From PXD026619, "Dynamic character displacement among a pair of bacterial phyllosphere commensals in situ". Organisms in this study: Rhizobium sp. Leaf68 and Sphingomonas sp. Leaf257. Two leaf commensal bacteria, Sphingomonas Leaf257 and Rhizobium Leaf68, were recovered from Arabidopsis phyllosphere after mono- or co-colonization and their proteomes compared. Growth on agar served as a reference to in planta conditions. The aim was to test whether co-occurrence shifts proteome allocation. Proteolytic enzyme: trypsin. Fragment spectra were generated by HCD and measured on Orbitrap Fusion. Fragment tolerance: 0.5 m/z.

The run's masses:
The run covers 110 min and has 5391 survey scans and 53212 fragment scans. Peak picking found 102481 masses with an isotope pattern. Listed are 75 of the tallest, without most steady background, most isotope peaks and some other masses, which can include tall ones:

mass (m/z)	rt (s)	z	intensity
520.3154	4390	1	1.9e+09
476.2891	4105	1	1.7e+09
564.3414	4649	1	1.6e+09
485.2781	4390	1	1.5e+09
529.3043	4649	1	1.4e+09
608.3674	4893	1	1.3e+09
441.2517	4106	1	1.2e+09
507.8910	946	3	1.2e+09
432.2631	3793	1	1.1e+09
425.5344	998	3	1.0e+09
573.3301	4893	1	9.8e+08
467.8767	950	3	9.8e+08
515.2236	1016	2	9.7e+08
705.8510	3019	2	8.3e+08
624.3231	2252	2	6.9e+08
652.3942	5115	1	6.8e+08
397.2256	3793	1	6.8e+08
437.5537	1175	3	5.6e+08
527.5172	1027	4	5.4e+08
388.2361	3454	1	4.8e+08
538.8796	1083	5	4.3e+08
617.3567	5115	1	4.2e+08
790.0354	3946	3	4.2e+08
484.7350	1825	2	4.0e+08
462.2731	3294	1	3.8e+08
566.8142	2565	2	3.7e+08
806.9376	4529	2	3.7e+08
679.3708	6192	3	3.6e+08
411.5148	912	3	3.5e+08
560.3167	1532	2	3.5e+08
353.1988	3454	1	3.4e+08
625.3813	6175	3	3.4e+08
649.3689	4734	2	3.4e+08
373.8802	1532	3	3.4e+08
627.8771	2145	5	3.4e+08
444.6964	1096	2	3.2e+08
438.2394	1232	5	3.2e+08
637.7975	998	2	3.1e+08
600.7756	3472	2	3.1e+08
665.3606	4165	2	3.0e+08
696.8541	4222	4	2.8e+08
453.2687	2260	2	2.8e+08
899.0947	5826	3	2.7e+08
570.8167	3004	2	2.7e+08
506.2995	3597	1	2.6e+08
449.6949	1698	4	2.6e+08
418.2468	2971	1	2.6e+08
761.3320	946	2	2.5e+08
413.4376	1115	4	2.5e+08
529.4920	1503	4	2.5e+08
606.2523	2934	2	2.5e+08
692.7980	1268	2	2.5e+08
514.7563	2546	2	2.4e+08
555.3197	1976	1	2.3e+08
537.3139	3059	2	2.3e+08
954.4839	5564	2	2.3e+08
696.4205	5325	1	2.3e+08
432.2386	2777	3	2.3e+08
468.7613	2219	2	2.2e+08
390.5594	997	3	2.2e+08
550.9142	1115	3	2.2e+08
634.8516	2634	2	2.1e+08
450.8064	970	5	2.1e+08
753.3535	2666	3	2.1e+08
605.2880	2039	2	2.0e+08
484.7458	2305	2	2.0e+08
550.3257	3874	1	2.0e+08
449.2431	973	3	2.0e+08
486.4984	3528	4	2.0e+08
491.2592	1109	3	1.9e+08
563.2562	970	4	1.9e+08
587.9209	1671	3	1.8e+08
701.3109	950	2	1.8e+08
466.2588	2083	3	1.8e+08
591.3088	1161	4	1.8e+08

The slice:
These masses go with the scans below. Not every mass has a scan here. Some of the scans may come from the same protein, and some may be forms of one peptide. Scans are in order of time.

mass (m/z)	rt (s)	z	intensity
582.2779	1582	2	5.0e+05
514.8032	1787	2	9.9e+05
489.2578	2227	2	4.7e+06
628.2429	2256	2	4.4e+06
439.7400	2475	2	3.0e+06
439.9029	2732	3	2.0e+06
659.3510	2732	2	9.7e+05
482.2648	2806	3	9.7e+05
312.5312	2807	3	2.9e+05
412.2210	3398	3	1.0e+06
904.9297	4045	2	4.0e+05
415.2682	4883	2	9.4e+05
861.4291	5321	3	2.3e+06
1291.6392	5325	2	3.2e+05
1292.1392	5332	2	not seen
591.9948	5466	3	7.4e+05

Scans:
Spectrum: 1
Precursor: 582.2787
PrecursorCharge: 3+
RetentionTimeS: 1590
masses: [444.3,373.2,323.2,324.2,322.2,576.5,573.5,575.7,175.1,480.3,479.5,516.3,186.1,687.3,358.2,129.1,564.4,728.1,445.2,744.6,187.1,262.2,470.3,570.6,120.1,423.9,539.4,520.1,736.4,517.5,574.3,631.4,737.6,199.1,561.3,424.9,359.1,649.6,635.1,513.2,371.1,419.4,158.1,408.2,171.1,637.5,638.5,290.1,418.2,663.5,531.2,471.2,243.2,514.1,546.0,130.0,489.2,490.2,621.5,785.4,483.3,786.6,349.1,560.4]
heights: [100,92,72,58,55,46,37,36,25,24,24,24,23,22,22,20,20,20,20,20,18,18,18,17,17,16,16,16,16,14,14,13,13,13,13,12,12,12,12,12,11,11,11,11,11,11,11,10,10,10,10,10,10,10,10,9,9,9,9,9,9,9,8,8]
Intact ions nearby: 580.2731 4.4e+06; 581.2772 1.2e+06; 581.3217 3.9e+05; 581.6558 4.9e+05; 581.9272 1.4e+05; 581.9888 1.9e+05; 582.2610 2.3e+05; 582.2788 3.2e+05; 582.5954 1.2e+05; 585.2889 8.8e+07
Peptide matches: unknown

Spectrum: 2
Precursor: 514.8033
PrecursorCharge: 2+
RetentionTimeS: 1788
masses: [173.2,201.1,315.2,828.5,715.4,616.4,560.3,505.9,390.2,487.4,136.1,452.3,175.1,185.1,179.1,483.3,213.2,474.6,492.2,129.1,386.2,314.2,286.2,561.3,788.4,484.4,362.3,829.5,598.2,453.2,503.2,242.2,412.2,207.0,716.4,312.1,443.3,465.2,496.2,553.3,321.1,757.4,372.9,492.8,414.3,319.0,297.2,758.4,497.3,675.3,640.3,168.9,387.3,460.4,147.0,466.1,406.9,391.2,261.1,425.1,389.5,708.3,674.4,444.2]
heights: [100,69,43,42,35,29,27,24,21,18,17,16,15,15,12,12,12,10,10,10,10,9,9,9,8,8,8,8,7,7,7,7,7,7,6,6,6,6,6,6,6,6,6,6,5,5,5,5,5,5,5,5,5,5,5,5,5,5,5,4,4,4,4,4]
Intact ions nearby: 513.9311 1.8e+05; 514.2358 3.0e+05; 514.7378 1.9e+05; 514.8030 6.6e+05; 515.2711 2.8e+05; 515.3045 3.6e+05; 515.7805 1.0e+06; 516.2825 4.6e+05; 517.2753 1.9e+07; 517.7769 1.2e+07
Peptide matches:
1. TVIVETAPAK (prob. 99%)
Ion assignments:
mz,ion
129.1,y(1)-H2O
147.0,y(1)
173.2,a(2)
201.1,b(2)
286.2,a(3)
314.2,b(3)
315.2,y(3)
386.2,y(4)
487.4,y(5)
505.9,precursor-H2O 2+
616.4,y(6)
715.4,y(7)
716.4,y(7) M+1
828.5,y(8)
829.5,y(8) M+1

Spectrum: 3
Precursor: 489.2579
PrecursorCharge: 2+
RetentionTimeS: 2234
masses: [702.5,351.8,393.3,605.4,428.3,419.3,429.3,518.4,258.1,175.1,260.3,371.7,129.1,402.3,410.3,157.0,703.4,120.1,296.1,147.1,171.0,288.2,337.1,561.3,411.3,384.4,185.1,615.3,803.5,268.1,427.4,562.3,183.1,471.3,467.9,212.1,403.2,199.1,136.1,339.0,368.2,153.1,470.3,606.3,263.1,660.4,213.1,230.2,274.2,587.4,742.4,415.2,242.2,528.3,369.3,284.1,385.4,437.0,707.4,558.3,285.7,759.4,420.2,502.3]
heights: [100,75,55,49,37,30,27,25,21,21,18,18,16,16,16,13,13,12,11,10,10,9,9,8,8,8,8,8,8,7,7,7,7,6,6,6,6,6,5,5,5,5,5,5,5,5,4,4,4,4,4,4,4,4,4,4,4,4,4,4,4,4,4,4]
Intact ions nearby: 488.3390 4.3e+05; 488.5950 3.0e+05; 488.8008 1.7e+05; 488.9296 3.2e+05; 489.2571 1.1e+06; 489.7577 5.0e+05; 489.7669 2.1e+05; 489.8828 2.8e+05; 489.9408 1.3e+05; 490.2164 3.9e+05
Peptide matches:
1. SSTPSVMIR (prob. 99%)
Ion assignments:
mz,ion
147.1,a(2)
157.0,b(2)-H2O
175.1,b(2) or y(1)
258.1,b(3)-H2O
288.2,y(2)
351.8,y(6) 2+
393.3,y(7)-H2O 2+
402.3,y(7) 2+ or y(3)-NH3
419.3,y(3)
420.2,y(3) M+1
518.4,y(4)
587.4,y(5)-H2O
605.4,y(5)
606.3,y(5) M+1
702.5,y(6)
703.4,y(6) M+1

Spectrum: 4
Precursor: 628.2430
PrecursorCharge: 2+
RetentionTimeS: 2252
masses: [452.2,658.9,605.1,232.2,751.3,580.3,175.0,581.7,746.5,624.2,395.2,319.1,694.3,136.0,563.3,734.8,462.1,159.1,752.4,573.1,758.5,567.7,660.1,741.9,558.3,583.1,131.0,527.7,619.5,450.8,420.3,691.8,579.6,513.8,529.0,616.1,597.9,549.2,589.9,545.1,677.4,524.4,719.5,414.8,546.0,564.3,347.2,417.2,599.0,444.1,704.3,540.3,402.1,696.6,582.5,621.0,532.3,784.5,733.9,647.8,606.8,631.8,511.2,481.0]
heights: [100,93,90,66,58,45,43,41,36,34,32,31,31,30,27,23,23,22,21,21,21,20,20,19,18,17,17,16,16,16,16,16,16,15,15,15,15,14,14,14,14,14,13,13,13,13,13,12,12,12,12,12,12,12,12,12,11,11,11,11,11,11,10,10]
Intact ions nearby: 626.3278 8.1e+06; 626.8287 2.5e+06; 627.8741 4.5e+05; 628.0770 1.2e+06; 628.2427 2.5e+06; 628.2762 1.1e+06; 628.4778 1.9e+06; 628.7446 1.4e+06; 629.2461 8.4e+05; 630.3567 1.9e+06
Peptide matches: unidentified

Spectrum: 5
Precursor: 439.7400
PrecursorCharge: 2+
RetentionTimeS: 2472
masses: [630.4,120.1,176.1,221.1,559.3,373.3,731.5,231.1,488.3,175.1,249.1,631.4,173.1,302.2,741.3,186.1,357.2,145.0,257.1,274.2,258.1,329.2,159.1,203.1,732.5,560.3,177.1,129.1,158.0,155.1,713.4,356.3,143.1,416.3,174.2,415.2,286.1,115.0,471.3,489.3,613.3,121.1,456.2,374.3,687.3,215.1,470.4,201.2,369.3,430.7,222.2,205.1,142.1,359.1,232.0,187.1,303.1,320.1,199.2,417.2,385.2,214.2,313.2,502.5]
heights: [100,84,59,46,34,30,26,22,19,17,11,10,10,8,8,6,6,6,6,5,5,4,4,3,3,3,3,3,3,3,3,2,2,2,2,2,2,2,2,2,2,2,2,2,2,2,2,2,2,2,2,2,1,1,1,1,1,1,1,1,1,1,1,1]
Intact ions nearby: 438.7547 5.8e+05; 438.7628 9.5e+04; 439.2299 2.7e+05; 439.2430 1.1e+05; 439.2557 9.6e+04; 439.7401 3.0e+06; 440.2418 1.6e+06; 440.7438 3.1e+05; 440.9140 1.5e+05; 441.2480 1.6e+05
Peptide matches:
1. FTAADVVR (prob. 99%)
Ion assignments:
mz,ion
158.0,y(1)-NH3
175.1,y(1)
221.1,a(2)
231.1,b(2)-H2O
249.1,b(2)
257.1,y(2)-NH3
274.2,y(2)
302.2,b(3)-H2O
356.3,y(3)-NH3
373.3,y(3)
374.3,y(3) M+1
471.3,y(4)-NH3
488.3,y(4)
489.3,y(4) M+1
559.3,y(5)
560.3,y(5) M+1
613.3,y(6)-NH3
630.4,y(6)
631.4,y(6) M+1
713.4,y(7)-H2O
731.5,y(7)
732.5,y(7) M+1

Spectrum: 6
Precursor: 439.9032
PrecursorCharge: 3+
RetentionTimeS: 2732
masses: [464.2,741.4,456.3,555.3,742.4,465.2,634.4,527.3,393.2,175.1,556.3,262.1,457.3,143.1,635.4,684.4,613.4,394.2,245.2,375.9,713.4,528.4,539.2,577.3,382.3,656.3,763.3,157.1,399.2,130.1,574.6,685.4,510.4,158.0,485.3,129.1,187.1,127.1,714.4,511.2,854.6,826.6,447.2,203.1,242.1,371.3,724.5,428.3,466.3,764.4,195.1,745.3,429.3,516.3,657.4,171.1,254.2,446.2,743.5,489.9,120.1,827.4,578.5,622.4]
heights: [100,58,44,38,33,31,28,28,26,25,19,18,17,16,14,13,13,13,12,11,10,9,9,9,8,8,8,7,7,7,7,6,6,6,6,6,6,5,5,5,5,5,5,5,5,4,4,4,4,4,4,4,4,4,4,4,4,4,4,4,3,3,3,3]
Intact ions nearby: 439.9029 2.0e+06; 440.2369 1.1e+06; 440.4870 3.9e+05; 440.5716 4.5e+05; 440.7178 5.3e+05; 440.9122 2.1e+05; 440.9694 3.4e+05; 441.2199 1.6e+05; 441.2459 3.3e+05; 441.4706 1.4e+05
Peptide matches:
1. RLEGVEGIAMSR (prob. 99%)
Ion assignments:
mz,ion
129.1,a(1)
157.1,y(1)-H2O
175.1,y(1)
245.2,y(2)-NH3
262.1,y(2)
382.3,y(7) 2+ or b(3)-NH3
393.2,y(3)
399.2,b(3)
446.2,y(4)-H2O
447.2,y(4)-NH3
456.3,b(4)
457.3,b(4) M+1
464.2,y(4)
465.2,y(4) M+1
527.3,a(5)
555.3,b(5)
577.3,y(5)
578.5,y(5) M+1
634.4,y(6)
635.4,y(6) M+1
684.4,b(6)
685.4,b(6) M+1
741.4,b(7)
742.4,b(7) M+1
763.3,y(7)
764.4,y(7) M+1
854.6,b(8)

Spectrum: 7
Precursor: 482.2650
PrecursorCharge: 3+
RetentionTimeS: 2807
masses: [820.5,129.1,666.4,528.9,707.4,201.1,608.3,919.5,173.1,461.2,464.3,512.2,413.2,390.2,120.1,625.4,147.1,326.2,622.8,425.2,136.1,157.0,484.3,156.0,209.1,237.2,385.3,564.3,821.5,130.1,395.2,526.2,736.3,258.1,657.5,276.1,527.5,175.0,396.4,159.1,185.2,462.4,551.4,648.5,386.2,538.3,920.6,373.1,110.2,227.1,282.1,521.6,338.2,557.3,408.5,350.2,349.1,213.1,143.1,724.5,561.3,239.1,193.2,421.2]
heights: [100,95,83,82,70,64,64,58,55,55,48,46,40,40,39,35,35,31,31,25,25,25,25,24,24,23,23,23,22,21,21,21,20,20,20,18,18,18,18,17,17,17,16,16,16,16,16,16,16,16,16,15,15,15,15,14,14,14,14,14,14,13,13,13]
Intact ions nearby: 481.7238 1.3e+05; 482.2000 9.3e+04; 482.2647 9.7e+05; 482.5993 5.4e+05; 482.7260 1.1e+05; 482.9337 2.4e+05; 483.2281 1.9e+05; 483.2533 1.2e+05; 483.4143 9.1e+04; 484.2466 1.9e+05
Peptide matches:
1. LSSTHVIVFANEK (prob. 99%)
Ion assignments:
mz,ion
120.1,F immonium
129.1,y(1)-H2O
147.1,y(1)
173.1,a(2)
201.1,b(2)
258.1,y(2)-H2O
276.1,y(2)
373.1,y(3)-NH3
390.2,y(3)
461.2,y(4)
526.2,b(5)
528.9,y(9) 2+
608.3,y(5)
622.8,y(11) 2+
625.4,b(6)
666.4,y(12) 2+
707.4,y(6)
820.5,y(7)
821.5,y(7) M+1
919.5,y(8)
920.6,y(8) M+1

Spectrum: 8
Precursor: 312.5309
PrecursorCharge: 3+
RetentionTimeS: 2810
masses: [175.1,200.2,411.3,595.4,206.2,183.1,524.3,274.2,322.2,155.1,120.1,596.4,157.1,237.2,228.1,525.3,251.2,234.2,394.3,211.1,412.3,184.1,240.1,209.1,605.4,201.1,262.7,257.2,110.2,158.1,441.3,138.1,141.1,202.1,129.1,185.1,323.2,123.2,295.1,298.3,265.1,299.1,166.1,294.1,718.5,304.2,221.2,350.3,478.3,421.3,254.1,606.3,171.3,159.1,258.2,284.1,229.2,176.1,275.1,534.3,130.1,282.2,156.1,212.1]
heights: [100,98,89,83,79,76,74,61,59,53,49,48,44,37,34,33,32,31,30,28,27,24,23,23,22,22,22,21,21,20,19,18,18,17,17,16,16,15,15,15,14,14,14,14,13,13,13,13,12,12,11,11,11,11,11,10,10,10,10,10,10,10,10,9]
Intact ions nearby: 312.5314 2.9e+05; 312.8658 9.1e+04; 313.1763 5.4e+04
Peptide matches:
1. INLALHVR (prob. 95%)
Ion assignments:
mz,ion
110.2,H immonium
157.1,y(1)-H2O
175.1,y(1)
200.2,a(2)
211.1,b(2)-NH3
228.1,b(2)
237.2,y(6) 3+
257.2,y(2)-NH3
262.7,y(4) 2+
274.2,y(2)
298.3,y(5) 2+
394.3,y(3)-NH3 or b(4)-H2O
411.3,y(3)
524.3,y(4)
595.4,y(5)

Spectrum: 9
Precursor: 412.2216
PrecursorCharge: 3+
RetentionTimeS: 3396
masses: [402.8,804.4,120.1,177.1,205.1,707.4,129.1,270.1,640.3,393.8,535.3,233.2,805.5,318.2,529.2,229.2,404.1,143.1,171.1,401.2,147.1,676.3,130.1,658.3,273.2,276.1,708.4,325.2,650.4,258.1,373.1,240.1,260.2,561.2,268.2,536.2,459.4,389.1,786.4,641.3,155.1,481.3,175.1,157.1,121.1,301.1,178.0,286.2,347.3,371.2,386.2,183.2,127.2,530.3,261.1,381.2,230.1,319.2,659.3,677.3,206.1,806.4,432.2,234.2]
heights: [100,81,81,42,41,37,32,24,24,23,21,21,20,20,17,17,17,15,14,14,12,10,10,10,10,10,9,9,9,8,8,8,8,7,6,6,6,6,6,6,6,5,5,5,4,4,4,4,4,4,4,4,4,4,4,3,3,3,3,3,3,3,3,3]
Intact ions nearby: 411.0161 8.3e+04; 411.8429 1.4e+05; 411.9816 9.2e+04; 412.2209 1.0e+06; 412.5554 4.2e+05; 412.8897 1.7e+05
Peptide matches:
1. LGFLPGDMKEK (prob. 99%)
Ion assignments:
mz,ion
120.1,F immonium
129.1,y(1)-H2O
143.1,a(2)
147.1,y(1)
171.1,b(2)
258.1,y(2)-H2O
276.1,y(2)
318.2,b(3)
386.2,y(3)-H2O
393.8,y(7)-H2O 2+
402.8,y(7) 2+
404.1,y(3)
459.4,y(8) 2+
535.3,y(4)
536.2,y(4) M+1
561.2,y(10) 2+
650.4,y(5)
707.4,y(6)
708.4,y(6) M+1
786.4,y(7)-H2O
804.4,y(7)
805.5,y(7) M+1

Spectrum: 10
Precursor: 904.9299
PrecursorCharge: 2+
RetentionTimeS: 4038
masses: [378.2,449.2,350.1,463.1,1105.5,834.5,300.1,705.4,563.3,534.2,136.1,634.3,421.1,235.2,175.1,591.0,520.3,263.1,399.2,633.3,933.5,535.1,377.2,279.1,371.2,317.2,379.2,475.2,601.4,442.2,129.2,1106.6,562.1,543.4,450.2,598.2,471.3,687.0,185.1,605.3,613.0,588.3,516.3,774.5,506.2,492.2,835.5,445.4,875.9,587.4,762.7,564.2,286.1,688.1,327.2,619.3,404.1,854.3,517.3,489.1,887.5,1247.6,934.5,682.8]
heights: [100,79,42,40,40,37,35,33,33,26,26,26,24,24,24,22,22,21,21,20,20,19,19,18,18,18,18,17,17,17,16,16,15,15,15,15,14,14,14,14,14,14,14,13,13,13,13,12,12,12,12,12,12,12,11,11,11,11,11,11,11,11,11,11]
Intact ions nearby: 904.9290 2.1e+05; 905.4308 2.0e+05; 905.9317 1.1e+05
Peptide matches:
1. VYDAIAAGDVEAAGEAMR (prob. 99%)
Ion assignments:
mz,ion
136.1,Y immonium
175.1,y(1)
235.2,a(2)
263.1,b(2)
350.1,a(3)
377.2,y(3)
378.2,b(3)
379.2,b(3) M+1
421.1,a(4)
449.2,b(4)
450.2,b(4) M+1
506.2,y(4)
563.3,y(5)
564.2,y(5) M+1
605.3,a(6)
633.3,b(6)
634.3,y(6)
705.4,y(7)
834.5,y(8)
835.5,y(8) M+1
933.5,y(9)
934.5,y(9) M+1
1105.5,y(11)
1106.6,y(11) M+1
1247.6,y(13)

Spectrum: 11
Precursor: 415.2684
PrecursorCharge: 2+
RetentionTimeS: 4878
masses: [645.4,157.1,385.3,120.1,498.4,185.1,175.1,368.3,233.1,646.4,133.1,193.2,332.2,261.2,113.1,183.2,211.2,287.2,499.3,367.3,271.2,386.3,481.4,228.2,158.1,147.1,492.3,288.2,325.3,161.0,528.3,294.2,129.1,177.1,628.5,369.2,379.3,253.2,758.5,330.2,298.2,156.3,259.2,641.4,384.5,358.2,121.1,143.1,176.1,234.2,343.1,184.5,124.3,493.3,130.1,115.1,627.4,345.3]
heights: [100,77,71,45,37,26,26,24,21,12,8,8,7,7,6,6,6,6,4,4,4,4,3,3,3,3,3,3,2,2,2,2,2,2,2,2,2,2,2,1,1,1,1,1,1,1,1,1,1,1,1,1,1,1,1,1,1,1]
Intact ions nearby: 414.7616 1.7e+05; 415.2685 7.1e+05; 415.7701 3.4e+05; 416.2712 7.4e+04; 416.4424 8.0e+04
Peptide matches:
1. ALFLPLR (prob. 99%)
Ion assignments:
mz,ion
120.1,F immonium
157.1,a(2) or y(1)-H2O
175.1,y(1)
185.1,b(2)
271.2,y(2)-NH3
288.2,y(2)
332.2,b(3)
367.3,y(3)-H2O
368.3,y(3)-NH3
369.2,y(3)-NH3 M+1
385.3,y(3)
386.3,y(3) M+1
481.4,y(4)-NH3
498.4,y(4)
499.3,y(4) M+1
628.5,y(5)-NH3
645.4,y(5)
646.4,y(5) M+1

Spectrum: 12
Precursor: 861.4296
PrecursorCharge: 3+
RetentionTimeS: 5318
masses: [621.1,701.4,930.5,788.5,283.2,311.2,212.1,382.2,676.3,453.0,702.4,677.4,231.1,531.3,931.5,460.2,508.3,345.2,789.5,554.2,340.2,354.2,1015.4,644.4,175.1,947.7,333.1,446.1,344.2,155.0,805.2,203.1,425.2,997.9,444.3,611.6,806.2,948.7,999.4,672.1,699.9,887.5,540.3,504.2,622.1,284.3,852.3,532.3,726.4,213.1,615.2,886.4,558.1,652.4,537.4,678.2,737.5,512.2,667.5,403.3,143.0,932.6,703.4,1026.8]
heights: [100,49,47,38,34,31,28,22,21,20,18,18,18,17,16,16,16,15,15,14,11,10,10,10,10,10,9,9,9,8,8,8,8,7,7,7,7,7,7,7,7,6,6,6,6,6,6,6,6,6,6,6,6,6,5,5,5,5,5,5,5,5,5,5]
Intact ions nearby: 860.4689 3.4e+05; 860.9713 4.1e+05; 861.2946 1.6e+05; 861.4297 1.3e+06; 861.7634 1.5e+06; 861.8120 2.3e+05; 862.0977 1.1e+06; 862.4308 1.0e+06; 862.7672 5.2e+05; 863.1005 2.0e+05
Peptide matches:
1. MVIC[Carbamidomethyl]GDPNQVDLPGGVAASGLADAVR (prob. 99%)
Ion assignments:
mz,ion
175.1,y(1)
203.1,a(2)
231.1,b(2)
344.2,b(3)
345.2,y(3)
460.2,y(4)
504.2,b(4)
508.3,b(9) 2+
531.3,y(5)
532.3,y(5) M+1
621.1,y(14) 2+
644.4,y(6)
676.3,b(6)
701.4,y(7)
702.4,y(7) M+1
788.5,y(8)
789.5,y(8) M+1
887.5,b(8)
930.5,y(10)
931.5,y(10) M+1
1015.4,b(9)

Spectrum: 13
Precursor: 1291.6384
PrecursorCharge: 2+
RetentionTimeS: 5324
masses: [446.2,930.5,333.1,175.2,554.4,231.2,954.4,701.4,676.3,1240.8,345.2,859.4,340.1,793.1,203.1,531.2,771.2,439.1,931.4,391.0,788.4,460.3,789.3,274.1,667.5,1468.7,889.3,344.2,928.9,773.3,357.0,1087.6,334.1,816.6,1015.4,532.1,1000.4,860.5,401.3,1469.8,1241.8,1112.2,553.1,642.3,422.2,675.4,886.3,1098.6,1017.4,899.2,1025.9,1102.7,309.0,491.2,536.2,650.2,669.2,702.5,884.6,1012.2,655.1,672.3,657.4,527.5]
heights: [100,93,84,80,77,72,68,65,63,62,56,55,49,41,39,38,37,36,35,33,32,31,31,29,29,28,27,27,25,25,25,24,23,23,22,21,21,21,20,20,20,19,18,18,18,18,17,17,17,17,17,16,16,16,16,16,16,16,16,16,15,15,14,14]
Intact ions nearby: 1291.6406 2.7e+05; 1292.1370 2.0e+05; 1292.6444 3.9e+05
Same neutral mass as scan 12, at another charge and at about the same time. Recurring here: scan 12's b(9), y(1), y(3), y(4), y(5), y(7), y(8) and y(10).
Peptide matches:
1. MVIC[Carbamidomethyl]GDPNQVDLPGGVAASGLADAVR (prob. 99%)
Ion assignments:
mz,ion
175.2,y(1)
203.1,a(2)
231.2,b(2)
274.1,y(2)
344.2,b(3)
345.2,y(3)
460.3,y(4)
531.2,y(5)
676.3,b(6)
701.4,y(7)
702.5,y(7) M+1
773.3,b(7)
788.4,y(8)
859.4,y(9)
860.5,y(9) M+1
930.5,y(10)
931.4,y(10) M+1
954.4,y(20) 2+
1015.4,b(9)
1240.8,y(14)
1241.8,y(14) M+1
1468.7,y(16)
1469.8,y(16) M+1

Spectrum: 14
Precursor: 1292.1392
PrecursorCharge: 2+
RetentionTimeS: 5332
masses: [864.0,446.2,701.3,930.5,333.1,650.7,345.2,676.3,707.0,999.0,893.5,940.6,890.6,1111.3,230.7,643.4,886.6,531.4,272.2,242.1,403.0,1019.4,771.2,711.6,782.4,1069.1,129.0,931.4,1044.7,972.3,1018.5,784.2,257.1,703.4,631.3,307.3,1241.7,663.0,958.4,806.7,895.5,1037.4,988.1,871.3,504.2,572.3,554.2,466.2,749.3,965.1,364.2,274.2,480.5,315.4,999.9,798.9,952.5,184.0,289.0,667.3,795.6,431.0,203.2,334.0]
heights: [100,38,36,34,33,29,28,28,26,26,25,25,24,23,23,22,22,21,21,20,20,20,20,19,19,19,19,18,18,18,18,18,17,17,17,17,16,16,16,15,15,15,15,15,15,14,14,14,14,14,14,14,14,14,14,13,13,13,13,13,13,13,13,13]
Peptide matches:
1. MVIC[Carbamidomethyl]GDPNQVDLPGGVAASGLADAVR selected as M+1 (prob. 50%)
2. anything else (prob. 50%)
Ion assignments:
mz,ion
203.2,a(2)
257.1,y(2)-NH3
274.2,y(2)
345.2,y(3)
504.2,b(4)
531.4,y(5)
572.3,y(13) 2+
676.3,b(6)
701.3,y(7)
930.5,y(10)
931.4,y(10) M+1

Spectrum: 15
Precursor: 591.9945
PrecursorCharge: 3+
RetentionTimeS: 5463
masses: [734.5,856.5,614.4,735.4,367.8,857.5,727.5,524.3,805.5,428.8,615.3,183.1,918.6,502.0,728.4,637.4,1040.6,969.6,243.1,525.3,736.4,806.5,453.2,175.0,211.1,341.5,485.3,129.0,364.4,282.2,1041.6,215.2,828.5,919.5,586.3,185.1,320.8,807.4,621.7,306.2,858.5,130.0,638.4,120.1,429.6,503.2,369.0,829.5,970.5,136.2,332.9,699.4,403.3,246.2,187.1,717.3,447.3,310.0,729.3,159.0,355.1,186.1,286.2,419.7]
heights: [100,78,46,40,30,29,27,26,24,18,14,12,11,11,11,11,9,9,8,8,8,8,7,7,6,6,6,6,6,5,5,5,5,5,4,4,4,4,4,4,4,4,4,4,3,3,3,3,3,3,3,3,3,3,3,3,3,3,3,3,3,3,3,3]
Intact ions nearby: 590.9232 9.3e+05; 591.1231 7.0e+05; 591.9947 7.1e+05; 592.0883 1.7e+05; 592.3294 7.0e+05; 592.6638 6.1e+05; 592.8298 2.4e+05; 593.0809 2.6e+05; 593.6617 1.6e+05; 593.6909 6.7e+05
Peptide matches:
1. RIASGEIEIAPIAFMR (prob. 99%)
Ion assignments:
mz,ion
120.1,F immonium
243.1,b(5) 2+
306.2,y(2)
367.8,y(6) 2+
403.3,y(7) 2+
428.8,b(8) 2+
453.2,y(3)
524.3,y(4)
525.3,y(4) M+1
614.4,b(6)
615.3,b(6) M+1
637.4,y(5)
638.4,y(5) M+1
727.5,b(7)
728.4,b(7) M+1
734.5,y(6)
735.4,y(6) M+1
805.5,y(7)
806.5,y(7) M+1
856.5,b(8)
857.5,b(8) M+1
918.6,y(8)
919.5,y(8) M+1
969.6,b(9)
970.5,b(9) M+1
1040.6,b(10)
1041.6,b(10) M+1

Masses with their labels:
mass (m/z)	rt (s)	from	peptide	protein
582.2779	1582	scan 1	unknown	-
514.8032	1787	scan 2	TVIVETAPAK	ispE
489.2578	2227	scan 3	SSTPSVMIR	PhoH-like protein (A0A147HUT2)
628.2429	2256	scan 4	unknown	-
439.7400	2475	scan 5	FTAADVVR	PhoH-like protein (A0A147HUT2)
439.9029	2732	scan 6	RLEGVEGIAMSR	PhoH-like protein (A0A147HUT2)
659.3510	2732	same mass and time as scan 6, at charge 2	RLEGVEGIAMSR	PhoH-like protein (A0A147HUT2)
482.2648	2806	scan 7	LSSTHVIVFANEK	AAA family ATPase (A0A7Y7QYB1)
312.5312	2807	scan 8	INLALHVR	ispE
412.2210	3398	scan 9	LGFLPGDMKEK	PhoH-like protein (A0A147HUT2)
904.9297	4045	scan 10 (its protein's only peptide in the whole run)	VYDAIAAGDVEAAGEAMR	FadR family transcriptional regulator (A0ABU5LNA6) (rests on one peptide)
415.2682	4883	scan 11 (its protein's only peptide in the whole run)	ALFLPLR	gltX (rests on one peptide)
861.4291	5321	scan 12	MVIC[Carbamidomethyl]GDPNQVDLPGGVAASGLADAVR	PhoH-like protein (A0A147HUT2)
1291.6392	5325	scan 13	MVIC[Carbamidomethyl]GDPNQVDLPGGVAASGLADAVR	PhoH-like protein (A0A147HUT2)
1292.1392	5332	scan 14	MVIC[Carbamidomethyl]GDPNQVDLPGGVAASGLADAVR selected as M+1 (only a guess)	PhoH-like protein (A0A147HUT2), if the peptide is right
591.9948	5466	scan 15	RIASGEIEIAPIAFMR	PhoH-like protein (A0A147HUT2)

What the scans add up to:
- Scans 2 and 8: 2 peptides of 4-diphosphocytidyl-2-C-methyl-D-erythritol kinase (ispE, A0ABU5LP54, Sphingomonas sanguinis). These scans cover residues 2-19 of its 278 residues.
- Scans 3, 5, 6, 9, 12, 13 and 15: 6 peptides of PhoH-like protein (NS258_04870, A0A147HUT2, Sphingomonas sanguinis). These scans cover residues 110-118, 187-197, 221-236 and 271-316 of its 332 residues. Scan 14 may belong here too.